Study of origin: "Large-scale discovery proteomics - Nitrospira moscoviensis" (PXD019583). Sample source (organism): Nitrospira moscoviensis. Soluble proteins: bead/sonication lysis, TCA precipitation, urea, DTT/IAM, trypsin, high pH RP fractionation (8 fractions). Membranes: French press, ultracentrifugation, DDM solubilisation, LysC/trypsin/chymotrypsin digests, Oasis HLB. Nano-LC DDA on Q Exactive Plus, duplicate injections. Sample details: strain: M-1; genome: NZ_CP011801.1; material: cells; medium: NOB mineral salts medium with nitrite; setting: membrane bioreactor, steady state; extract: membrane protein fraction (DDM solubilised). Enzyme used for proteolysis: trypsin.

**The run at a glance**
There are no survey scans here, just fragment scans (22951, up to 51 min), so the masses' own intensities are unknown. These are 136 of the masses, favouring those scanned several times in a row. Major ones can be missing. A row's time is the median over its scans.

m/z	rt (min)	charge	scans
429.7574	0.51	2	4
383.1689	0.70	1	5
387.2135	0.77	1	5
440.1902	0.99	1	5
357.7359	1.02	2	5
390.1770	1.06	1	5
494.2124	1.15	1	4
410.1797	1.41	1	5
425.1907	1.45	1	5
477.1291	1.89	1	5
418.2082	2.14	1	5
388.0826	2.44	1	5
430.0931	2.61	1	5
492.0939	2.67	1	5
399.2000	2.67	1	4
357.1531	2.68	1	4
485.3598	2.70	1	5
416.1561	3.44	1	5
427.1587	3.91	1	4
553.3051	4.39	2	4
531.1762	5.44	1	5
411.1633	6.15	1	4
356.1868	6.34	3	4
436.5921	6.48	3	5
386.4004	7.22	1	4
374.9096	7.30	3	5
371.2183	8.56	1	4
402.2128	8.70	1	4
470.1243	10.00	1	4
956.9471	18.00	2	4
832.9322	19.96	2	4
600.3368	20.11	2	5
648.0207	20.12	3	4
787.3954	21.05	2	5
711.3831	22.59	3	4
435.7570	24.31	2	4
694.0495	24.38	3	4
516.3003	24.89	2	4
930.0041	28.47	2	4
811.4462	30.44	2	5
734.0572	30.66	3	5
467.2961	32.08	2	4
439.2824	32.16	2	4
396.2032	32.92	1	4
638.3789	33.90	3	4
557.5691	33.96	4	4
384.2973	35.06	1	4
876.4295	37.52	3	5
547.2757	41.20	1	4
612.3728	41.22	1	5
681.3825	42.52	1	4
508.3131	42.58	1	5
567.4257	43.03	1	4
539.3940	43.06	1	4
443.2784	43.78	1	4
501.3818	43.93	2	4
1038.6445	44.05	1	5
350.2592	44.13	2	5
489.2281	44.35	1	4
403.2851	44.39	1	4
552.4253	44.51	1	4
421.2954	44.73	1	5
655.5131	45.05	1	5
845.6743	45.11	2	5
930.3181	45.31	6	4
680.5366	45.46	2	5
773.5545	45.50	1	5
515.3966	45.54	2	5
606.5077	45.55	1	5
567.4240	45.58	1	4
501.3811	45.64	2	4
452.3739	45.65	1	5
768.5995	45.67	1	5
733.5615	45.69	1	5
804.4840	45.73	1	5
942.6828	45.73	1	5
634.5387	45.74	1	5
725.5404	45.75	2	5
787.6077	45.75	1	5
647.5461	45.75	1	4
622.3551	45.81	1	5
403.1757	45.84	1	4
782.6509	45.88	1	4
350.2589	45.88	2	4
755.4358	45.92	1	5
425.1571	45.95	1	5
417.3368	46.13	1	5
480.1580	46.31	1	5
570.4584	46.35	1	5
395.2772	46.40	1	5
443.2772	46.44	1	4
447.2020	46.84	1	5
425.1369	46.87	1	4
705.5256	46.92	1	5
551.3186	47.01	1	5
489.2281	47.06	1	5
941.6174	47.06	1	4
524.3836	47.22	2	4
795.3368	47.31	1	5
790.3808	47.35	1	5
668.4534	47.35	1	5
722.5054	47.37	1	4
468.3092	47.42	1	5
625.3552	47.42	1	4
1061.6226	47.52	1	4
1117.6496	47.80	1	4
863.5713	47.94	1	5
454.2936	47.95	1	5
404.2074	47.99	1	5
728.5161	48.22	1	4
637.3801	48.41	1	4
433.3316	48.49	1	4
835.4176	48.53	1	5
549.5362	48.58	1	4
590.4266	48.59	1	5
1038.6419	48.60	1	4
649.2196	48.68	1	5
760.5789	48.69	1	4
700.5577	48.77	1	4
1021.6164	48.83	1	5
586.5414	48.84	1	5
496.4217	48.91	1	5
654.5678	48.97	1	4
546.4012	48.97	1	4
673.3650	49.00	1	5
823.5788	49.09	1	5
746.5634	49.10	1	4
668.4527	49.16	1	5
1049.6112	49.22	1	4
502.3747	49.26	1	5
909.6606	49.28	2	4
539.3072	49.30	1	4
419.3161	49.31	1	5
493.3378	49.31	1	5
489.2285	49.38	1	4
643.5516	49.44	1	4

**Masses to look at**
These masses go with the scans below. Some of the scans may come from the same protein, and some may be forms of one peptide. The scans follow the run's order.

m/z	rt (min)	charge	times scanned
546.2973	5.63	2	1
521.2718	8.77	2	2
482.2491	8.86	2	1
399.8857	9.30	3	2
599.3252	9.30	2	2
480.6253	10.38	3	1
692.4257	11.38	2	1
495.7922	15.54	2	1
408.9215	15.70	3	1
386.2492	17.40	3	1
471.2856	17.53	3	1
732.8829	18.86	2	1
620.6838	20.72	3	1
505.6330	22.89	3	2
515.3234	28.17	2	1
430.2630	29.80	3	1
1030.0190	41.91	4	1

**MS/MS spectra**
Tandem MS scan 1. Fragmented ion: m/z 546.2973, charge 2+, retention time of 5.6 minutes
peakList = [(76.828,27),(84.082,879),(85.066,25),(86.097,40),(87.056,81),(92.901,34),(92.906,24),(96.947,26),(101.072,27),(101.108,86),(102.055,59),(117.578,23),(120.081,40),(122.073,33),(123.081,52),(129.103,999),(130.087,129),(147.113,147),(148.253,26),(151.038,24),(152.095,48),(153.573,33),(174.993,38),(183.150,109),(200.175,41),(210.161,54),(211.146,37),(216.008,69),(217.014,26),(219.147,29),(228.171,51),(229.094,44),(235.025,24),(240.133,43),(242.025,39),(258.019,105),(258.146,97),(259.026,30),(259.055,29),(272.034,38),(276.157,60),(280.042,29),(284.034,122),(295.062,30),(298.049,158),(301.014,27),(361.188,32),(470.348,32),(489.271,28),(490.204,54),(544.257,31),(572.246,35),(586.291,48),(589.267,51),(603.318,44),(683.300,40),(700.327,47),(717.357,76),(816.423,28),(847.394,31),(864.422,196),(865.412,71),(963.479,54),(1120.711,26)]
Possible sequences:
1. KVFNNNVEK 99%
From: Small ribosomal subunit protein bS21 (rpsU, A0A0K2GJ41)
Annotation:
K-NH3 immonium 84.08
N immonium 87.06
a1 101.11
E immonium 102.06
F immonium 120.08
y1-H2O 129.10
y1-NH3 130.09
y1 147.11
a2 200.18
b2-H2O 210.16
b2-NH3 211.15
b2 228.17
y2-H2O 258.15
y2 276.16
internal VFN 361.19
y4 489.27
internal FNNN 490.20
b5-NH3 586.29
b5 603.32
y6-NH3 700.33
b6 717.36
b7 816.42
y7-NH3 847.39
y7 864.42
y8 963.48

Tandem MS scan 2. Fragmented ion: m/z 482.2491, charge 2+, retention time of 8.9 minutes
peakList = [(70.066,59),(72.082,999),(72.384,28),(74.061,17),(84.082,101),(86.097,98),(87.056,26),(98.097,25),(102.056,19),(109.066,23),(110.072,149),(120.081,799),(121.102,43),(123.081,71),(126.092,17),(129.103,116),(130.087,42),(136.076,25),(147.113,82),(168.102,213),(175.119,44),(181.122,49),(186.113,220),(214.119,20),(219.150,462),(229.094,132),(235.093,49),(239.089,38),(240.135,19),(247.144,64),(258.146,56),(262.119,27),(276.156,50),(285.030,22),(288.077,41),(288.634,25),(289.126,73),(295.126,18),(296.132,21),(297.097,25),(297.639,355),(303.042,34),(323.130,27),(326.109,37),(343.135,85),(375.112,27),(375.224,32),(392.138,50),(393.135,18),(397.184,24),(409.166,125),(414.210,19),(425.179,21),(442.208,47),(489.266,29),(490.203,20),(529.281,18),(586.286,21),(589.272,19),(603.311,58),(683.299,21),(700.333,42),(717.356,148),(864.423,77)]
Compared with scan 1, the neutral mass is about 128.10 Da lighter. Shared peaks include scan 1's y1, y2, y4 and y7. Shifted by that mass: scan 1's b6 to 589.27 (b5 here).
Possible sequences:
1. VFNNNVEK 99%
From: Small ribosomal subunit protein bS21 (rpsU, A0A0K2GJ41)
Annotation:
V immonium 72.08
K-NH3 immonium 84.08
N immonium 87.06
E immonium 102.06
F immonium 120.08
y1-H2O 129.10
y1-NH3 130.09
y1 147.11
internal NV 214.12
a2 219.15
internal NN 229.09
b2 247.14
y2-H2O 258.15
internal FN 262.12
y2 276.16
internal NNN 343.14
y3 375.22
internal NNNV 442.21
y4 489.27
internal FNNN 490.20
y5-NH3 586.29
b5 589.27
y5 603.31
y6-NH3 700.33
y6 717.36
y7 864.42

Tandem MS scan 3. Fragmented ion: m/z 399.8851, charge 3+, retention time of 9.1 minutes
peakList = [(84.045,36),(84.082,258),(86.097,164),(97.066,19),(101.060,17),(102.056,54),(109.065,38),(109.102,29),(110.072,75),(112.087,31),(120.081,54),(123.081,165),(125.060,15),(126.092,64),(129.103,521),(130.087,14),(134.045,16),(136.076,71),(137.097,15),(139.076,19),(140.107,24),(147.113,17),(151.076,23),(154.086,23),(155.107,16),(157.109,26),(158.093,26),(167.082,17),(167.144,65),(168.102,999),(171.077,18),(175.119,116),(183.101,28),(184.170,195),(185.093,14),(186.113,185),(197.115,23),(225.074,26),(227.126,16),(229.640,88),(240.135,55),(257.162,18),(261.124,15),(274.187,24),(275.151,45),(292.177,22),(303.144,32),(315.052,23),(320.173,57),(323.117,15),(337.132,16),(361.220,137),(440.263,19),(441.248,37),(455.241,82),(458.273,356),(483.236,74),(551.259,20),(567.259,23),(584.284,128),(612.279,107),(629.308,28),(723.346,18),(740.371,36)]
Possible sequences:
1. RYYEKPSVR 99%
From: Small ribosomal subunit protein bS21 (rpsU, A0A0K2GJ41)
Annotation:
E-H2O immonium 84.05
K-NH3 immonium 84.08
E immonium 102.06
R-NH3 immonium 112.09
Y immonium 136.08
y1-H2O 157.11
y1-NH3 158.09
y1 175.12
y4++ 229.64
y2-NH3 257.16
y2 274.19
a2 292.18
b2-NH3 303.14
b2 320.17
y3 361.22
y4-H2O 440.26
y4-NH3 441.25
a3 455.24
y4 458.27
b3 483.24
a4 584.28
b4 612.28
b5-NH3 723.35
b5 740.37

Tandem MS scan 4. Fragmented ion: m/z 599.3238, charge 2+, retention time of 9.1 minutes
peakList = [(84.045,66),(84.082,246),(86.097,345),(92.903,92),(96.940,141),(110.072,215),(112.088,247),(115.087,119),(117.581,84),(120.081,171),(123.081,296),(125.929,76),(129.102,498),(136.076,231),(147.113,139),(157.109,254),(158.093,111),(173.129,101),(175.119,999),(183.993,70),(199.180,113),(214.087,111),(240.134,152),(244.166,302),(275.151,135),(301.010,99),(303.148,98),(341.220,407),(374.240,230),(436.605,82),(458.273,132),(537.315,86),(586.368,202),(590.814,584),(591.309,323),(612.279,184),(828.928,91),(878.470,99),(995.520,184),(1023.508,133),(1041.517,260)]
Same neutral mass as scan 3, in a different charge state and at about the same time. Recurring here: scan 3's b4, y1 and y4.
Possible sequences:
1. RYYEKPSVR 99%
From: Small ribosomal subunit protein bS21 (rpsU, A0A0K2GJ41)
Annotation:
E-H2O immonium 84.05
K-NH3 immonium 84.08
R-NH3 immonium 112.09
Y immonium 136.08
y1-H2O 157.11
y1-NH3 158.09
y1 175.12
b2-NH3 303.15
y4 458.27
y5 586.37
precursor-NH3++ 590.81
b4 612.28
y7 878.47

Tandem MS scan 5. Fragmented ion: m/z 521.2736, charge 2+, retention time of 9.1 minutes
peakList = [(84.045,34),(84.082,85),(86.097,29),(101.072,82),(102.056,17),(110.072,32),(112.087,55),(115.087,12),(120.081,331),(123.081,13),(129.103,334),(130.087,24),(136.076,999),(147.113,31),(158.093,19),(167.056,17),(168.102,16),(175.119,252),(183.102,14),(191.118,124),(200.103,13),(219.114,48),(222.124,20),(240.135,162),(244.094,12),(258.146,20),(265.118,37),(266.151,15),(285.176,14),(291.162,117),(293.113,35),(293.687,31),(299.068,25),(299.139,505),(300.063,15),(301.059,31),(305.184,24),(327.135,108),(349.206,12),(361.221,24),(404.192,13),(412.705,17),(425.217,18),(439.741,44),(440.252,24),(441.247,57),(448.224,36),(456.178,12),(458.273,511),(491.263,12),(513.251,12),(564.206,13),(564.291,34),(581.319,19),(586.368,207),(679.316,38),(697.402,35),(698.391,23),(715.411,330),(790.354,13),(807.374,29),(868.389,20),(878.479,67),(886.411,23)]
Compared with scan 4, the neutral mass is about 156.10 Da lighter. The peaks in common include that scan's y1, y4, y5 and y7. Shifted by that mass: scan 4's b4 to 456.18 (b3 here).
Possible sequences:
1. YYEKPSVR 99%
From: Small ribosomal subunit protein bS21 (rpsU, A0A0K2GJ41)
Annotation:
E-H2O immonium 84.05
K-NH3 immonium 84.08
E immonium 102.06
R-NH3 immonium 112.09
Y immonium 136.08
y1-NH3 158.09
y1 175.12
internal EK-H2O 240.14
internal EK 258.15
internal YE-CO 265.12
y5-NH3++ 285.18
internal YE 293.11
y5++ 293.69
a2 299.14
b2 327.14
y6-H2O++ 349.21
y3 361.22
y7++ 439.74
y4-NH3 441.25
b3 456.18
y4 458.27
y5 586.37
y6-H2O 697.40
y6-NH3 698.39
y6 715.41
y7 878.48

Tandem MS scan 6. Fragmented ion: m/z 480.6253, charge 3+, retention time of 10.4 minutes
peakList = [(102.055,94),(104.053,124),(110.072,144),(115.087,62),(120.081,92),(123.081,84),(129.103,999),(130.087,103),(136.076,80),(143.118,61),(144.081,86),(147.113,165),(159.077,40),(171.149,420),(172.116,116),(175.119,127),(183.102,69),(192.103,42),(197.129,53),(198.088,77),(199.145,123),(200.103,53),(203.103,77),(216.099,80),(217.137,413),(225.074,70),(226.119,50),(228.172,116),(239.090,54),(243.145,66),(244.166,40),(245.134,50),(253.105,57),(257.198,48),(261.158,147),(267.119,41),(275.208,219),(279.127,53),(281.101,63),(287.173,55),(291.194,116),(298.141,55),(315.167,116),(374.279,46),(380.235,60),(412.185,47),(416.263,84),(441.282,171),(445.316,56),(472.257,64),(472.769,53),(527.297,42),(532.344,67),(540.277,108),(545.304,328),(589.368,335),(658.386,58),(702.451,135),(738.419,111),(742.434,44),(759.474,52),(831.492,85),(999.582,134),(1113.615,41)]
Possible sequences:
1. VVKNPAEIGSAVKK 99%
From: Succinate--CoA ligase [ADP-forming] subunit alpha (sucD, A0A0K2G850)
Annotation:
E immonium 102.06
y1-H2O 129.10
y1-NH3 130.09
y1 147.11
a2 171.15
internal GSA-H2O 198.09
b2 199.15
internal GSA 216.10
y2-H2O 257.20
b5-NH3++ 261.16
y2 275.21
internal PAE 298.14
internal GSAV 315.17
y3 374.28
internal NPAE 412.19
b4 441.28
y4 445.32
y5 532.34
y6 589.37
y7 702.45
b7 738.42
y8 831.49
y10 999.58
y11 1113.62

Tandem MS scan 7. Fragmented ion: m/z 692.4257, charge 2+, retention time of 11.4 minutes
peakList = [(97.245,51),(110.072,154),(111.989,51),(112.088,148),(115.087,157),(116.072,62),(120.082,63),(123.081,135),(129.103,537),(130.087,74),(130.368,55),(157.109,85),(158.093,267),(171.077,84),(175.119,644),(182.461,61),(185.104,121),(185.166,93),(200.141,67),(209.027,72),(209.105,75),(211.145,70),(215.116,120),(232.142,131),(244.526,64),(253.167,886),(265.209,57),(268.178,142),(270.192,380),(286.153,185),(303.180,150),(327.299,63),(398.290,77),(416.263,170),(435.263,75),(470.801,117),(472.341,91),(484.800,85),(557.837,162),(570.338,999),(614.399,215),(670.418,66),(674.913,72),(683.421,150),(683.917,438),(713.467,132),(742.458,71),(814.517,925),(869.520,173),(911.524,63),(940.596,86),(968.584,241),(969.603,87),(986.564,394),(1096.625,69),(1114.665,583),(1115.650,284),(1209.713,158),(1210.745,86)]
Possible sequences:
1. IRKGDTVVVIAGR 99%
From: Large ribosomal subunit protein uL24 (rplX, A0A0K2G9M7)
Annotation:
R-NH3 immonium 112.09
y1-H2O 157.11
y1-NH3 158.09
y1 175.12
y2-NH3 215.12
y2 232.14
b2-NH3 253.17
b2 270.19
y3-NH3 286.15
y3 303.18
b3 398.29
y4 416.26
b8++ 435.26
b9++ 484.80
y11++ 557.84
b5 570.34
y6 614.40
precursor-H2O++ 683.42
precursor-NH3++ 683.92
y7 713.47
y8 814.52
b8 869.52
y9-H2O 911.52
a9 940.60
b9 968.58
y10 986.56
y11 1114.67
b12 1209.71

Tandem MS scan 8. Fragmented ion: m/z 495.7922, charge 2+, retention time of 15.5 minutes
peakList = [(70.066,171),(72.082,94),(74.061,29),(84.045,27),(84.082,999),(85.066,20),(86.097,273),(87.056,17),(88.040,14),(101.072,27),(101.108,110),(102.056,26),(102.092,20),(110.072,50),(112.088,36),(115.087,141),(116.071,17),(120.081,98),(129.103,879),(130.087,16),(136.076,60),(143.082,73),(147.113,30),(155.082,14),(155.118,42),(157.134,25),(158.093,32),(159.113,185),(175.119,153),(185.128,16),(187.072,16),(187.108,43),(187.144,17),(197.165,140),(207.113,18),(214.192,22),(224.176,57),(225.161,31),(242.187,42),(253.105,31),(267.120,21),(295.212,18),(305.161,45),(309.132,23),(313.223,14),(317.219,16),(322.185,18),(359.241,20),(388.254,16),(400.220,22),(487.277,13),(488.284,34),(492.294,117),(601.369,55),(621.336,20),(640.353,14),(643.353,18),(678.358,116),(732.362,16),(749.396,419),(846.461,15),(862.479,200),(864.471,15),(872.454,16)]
Possible sequences:
1. KLAGEGLFR 99%
From: Small ribosomal subunit protein bS21 (rpsU, A0A0K2GJ41)
Annotation:
E-H2O immonium 84.05
K-NH3 immonium 84.08
L/I immonium 86.10
a1 101.11
E immonium 102.06
R-NH3 immonium 112.09
F immonium 120.08
y1-NH3 158.09
y1 175.12
a2 214.19
b2-H2O 224.18
b2-NH3 225.16
b2 242.19
b3-H2O 295.21
y2-NH3 305.16
b3 313.22
y2 322.19
b8-NH3++ 400.22
precursor-NH3++ 487.28
y4 492.29
y5 621.34
y6 678.36
y7-NH3 732.36
y7 749.40
y8 862.48

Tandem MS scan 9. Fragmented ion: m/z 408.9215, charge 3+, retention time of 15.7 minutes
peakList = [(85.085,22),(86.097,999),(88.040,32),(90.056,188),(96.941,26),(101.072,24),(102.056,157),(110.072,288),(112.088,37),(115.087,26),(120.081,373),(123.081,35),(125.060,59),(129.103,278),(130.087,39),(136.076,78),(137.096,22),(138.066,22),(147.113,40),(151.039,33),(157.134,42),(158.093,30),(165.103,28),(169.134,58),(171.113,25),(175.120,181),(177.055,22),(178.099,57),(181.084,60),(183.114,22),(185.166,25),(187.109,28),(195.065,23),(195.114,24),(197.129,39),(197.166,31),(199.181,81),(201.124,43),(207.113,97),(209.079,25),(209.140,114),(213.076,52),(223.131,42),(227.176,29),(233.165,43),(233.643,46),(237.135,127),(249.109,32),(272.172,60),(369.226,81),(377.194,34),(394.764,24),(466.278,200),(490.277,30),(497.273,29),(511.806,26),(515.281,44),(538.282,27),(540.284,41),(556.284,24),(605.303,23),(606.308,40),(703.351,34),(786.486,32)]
Possible sequences: not identified

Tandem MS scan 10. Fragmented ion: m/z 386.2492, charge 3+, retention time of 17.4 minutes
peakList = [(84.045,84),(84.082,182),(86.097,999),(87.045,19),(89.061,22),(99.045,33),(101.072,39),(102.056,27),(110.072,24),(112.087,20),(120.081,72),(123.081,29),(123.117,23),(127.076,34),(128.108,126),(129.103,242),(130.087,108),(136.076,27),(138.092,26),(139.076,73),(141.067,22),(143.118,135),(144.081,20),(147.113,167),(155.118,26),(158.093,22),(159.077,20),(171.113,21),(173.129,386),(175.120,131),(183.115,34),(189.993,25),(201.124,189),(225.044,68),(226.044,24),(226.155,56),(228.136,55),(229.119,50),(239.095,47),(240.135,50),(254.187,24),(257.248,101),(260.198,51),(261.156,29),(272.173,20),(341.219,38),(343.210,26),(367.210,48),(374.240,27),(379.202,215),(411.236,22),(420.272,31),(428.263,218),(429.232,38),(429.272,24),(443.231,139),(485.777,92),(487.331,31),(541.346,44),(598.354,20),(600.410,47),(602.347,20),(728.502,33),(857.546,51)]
Possible sequences:
1. VTVEKLNIIK 99%
From: Large ribosomal subunit protein uL24 (rplX, A0A0K2G9M7)
Annotation:
E-H2O immonium 84.05
K-NH3 immonium 84.08
L/I immonium 86.10
E immonium 102.06
y1-H2O 129.10
y1-NH3 130.09
y1 147.11
a2 173.13
b2-H2O 183.12
b2 201.12
internal LN 228.14
internal VE 229.12
y2 260.20
internal LNI 341.22
y7-H2O++ 420.27
b4 429.23
y7++ 429.27
y4 487.33
y5 600.41
y6 728.50
y7 857.55

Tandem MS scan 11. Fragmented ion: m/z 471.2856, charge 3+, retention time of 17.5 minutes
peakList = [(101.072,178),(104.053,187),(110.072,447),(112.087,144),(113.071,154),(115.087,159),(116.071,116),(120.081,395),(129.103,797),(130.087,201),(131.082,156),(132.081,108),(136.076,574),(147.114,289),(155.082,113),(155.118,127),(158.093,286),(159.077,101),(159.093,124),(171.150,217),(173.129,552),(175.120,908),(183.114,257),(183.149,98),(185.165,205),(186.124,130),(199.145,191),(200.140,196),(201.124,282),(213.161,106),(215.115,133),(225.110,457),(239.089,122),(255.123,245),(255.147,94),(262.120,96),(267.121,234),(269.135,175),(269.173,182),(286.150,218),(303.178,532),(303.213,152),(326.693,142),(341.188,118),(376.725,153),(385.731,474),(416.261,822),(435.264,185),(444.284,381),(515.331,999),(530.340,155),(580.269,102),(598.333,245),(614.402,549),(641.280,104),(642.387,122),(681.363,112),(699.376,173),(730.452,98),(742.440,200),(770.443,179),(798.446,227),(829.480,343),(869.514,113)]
Against scan 7, this peptide measures about 28.00 Da heavier. The peaks in common include scan 7's y1, y3, y4 and y6. Shifted by that mass: that scan's b5 to 598.33.
Possible sequences:
1. IRK[+27.9949]GDTVVVIAGR 75%
2. [+27.9949]-IRKGDTVVVIAGR 15%
From: Large ribosomal subunit protein uL24 (rplX, A0A0K2G9M7)
Annotation under the best match:
R-NH3 immonium 112.09
y1-NH3 158.09
y1 175.12
y2-NH3 215.12
y3-NH3 286.15
y3 303.18
b6-H2O++ 341.19
y4 416.26
y5 515.33
b5 598.33
y6 614.40
b6-H2O 681.36
b6 699.38
b7 798.45

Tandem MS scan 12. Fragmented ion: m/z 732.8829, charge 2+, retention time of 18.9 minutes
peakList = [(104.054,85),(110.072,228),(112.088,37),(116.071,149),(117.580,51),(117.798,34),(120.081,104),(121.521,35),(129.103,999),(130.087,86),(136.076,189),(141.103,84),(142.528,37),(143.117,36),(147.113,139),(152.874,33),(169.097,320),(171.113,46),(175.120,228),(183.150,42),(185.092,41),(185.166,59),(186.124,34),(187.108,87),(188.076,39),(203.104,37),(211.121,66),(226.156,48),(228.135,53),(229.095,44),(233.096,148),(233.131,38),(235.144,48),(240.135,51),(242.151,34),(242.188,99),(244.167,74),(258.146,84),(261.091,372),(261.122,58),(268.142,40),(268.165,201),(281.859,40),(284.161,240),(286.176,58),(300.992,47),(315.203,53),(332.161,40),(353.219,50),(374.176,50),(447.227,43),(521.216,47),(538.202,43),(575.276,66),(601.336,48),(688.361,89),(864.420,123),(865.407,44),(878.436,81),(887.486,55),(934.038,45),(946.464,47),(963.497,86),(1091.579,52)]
Relative to scan 1, the neutral mass is about 373.17 Da heavier. Recurring here: that scan's y1, y7 and y8. Shifted by that mass: that scan's b2 to 601.34 (b5 here).
Possible sequences:
1. MEIKVFNNNVEK 90%
From: Small ribosomal subunit protein bS21 (rpsU, A0A0K2GJ41)
Annotation:
M immonium 104.05
F immonium 120.08
y1-H2O 129.10
y1-NH3 130.09
y1 147.11
a2 233.10
y2-H2O 258.15
b2 261.09
b3 374.18
b5 601.34
y7 864.42
y8-NH3 946.46
y8 963.50
y9 1091.58

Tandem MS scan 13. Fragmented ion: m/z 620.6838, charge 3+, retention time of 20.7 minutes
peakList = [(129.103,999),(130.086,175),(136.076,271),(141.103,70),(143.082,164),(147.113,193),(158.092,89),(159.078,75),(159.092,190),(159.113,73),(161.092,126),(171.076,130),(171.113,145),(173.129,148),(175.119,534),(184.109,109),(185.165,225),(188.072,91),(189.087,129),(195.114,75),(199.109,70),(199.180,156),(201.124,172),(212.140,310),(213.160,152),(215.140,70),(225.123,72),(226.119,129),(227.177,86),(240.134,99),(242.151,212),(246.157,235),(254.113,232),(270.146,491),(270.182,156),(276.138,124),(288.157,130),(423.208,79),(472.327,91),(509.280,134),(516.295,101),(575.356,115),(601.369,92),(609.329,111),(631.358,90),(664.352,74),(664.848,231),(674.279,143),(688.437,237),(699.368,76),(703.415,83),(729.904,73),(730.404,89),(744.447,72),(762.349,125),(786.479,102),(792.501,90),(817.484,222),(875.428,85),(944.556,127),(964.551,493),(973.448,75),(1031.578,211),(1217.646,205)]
Possible sequences:
1. STVLLQGESGTGKELIAR picked at isotope +1 99%
From: Acetoacetate metabolism regulatory protein AtoC (atoC, A0A0K2G9H9)
Annotation:
y1-NH3 158.09
a2 161.09
b2-H2O 171.08
y1 175.12
b2 189.09
y2 246.16
b3-H2O 270.15
b3 288.16
y4 472.33
y10++ 516.30
y5 601.37
y12++ 609.33
y13-H2O++ 664.35
y13-NH3++ 664.85
y14++ 729.90
y14++ isotope 730.40
y7 786.48
y9 944.56
y10 1031.58
y12 1217.65

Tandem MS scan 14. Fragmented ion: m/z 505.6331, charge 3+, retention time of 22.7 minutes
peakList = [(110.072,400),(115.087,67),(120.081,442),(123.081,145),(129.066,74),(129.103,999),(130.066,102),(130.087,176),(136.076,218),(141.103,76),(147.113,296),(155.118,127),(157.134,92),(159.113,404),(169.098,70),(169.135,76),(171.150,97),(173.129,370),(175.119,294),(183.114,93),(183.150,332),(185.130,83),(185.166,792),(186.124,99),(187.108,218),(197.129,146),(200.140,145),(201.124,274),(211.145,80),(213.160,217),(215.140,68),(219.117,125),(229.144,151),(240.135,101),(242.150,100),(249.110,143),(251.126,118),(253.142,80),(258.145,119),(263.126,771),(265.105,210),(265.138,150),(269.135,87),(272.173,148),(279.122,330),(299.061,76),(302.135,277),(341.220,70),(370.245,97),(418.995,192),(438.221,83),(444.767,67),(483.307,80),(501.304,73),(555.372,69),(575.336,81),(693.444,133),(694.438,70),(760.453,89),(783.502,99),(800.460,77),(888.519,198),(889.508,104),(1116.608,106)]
Possible sequences:
1. VLSVDLGAGKVTVEK 99%
From: Large ribosomal subunit protein uL24 (rplX, A0A0K2G9M7)
Annotation:
y1-H2O 129.10
y2-NH3++ 130.07
y1-NH3 130.09
y1 147.11
a2 185.17
b2 213.16
y2-H2O 258.15
y9++ 444.77
y10++ 501.30
y5 575.34
y7 760.45
y9 888.52
y11 1116.61

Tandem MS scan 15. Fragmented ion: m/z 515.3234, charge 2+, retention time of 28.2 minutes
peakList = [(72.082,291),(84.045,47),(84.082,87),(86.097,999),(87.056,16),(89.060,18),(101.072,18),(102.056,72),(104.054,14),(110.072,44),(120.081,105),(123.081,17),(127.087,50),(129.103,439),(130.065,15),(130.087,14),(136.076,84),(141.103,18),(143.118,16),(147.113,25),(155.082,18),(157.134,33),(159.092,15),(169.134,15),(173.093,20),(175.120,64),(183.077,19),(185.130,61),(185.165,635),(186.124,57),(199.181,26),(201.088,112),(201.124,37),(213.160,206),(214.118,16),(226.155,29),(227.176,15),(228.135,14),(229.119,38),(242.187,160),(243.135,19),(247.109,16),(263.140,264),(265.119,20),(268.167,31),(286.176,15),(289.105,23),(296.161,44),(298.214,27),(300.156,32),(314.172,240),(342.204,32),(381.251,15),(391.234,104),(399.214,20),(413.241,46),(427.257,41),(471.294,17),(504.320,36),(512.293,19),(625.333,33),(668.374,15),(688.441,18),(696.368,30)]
Possible sequences:
1. LVEAIIKPF 98%
From: Nitrogen regulatory protein PII (glnB, A0A0K2G9Q0)
Annotation:
V immonium 72.08
E-H2O immonium 84.05
K-NH3 immonium 84.08
L/I immonium 86.10
E immonium 102.06
F immonium 120.08
internal AI-CO 157.13
internal EA-CO 173.09
internal EA-H2O 183.08
internal AI 185.13
a2 185.17
internal II-CO 199.18
internal EA 201.09
internal VE-CO 201.12
b2 213.16
internal KP 226.16
internal II 227.18
internal VE 229.12
internal IK 242.19
y2 263.14
internal EAI-H2O 296.16
internal AII 298.21
internal VEA 300.16
internal EAI 314.17
b3 342.20
y3 391.23
b4 413.24
internal EAII 427.26
y4 504.32
y6 688.44

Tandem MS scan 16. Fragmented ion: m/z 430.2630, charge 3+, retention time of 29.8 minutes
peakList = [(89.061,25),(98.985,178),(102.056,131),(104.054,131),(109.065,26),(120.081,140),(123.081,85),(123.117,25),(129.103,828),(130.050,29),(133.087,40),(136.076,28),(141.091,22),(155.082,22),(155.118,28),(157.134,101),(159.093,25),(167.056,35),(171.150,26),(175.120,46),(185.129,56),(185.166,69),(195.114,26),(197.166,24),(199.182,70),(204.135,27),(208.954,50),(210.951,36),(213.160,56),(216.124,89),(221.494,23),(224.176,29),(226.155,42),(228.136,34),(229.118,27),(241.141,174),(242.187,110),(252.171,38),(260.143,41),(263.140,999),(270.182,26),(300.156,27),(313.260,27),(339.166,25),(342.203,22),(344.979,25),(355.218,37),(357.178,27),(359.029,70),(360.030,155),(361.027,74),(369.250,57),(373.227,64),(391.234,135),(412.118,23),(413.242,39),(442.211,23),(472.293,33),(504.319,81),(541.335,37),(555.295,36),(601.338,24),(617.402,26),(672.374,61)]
Compared with scan 15, the neutral mass is about 259.13 Da heavier. Shared peaks include scan 15's y2, y3 and y4. Shifted by that mass: that scan's b2 to 472.29 (b4 here), b3 to 601.34 (b5 here), b4 to 672.37 (b6 here).
Possible sequences:
1. MKLVEAIIKPF 99%
From: Nitrogen regulatory protein PII (glnB, A0A0K2G9Q0)
Annotation:
E immonium 102.06
M immonium 104.05
F immonium 120.08
b4-NH3++ 228.14
b2 260.14
y2 263.14
internal VEA 300.16
internal LVE 342.20
b3-H2O 355.22
b3 373.23
y3 391.23
internal LVEA 413.24
b4 472.29
y4 504.32
b5 601.34
y5 617.40
b6 672.37

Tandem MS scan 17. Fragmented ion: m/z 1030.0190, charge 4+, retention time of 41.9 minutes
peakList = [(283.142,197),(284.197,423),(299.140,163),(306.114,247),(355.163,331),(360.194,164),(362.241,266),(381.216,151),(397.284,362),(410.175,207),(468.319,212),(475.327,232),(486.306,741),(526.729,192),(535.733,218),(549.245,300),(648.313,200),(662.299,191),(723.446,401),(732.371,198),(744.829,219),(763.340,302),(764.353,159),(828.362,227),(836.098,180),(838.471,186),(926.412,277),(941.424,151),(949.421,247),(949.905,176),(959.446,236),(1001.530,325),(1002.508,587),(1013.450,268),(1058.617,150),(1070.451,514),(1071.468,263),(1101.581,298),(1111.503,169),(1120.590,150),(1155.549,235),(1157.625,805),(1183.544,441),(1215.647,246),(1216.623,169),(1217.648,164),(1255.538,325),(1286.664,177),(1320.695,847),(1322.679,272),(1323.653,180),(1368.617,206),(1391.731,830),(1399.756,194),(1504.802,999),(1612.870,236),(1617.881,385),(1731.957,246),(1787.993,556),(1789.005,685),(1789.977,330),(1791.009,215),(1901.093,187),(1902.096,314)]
Possible sequences: unidentified

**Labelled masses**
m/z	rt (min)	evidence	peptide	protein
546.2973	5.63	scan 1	KVFNNNVEK	rpsU
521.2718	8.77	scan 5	YYEKPSVR	rpsU
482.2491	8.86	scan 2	VFNNNVEK	rpsU
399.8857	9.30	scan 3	RYYEKPSVR	rpsU
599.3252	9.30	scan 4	RYYEKPSVR	rpsU
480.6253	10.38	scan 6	VVKNPAEIGSAVKK	sucD
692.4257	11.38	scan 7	IRKGDTVVVIAGR	rplX
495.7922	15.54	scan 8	KLAGEGLFR	rpsU
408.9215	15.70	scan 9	unassigned	-
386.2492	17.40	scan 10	VTVEKLNIIK	rplX
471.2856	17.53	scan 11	IRK[+27.9949]GDTVVVIAGR (site uncertain)	rplX
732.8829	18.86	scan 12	MEIKVFNNNVEK	rpsU
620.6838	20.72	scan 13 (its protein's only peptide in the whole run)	STVLLQGESGTGKELIAR picked at isotope +1	atoC (rests on one peptide)
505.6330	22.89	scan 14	VLSVDLGAGKVTVEK	rplX
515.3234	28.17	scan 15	LVEAIIKPF	glnB
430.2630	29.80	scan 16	MKLVEAIIKPF	glnB
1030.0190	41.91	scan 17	unassigned	-

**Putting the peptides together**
- Scans 1, 2, 3, 4, 5, 8 and 12: 6 peptides of Small ribosomal subunit protein bS21 (rpsU, A0A0K2GJ41). These scans cover residues 1-12, 20-28 and 34-42 of its 64 residues.
- Scans 7, 10, 11 and 14: 3 peptides of Large ribosomal subunit protein uL24 (rplX, A0A0K2G9M7). These scans cover residues 13-25 and 33-52 of its 113 residues.
- Scans 15 and 16: 2 peptides of Nitrogen regulatory protein PII (glnB, A0A0K2G9Q0). These scans cover residues 1-11 of its 112 residues.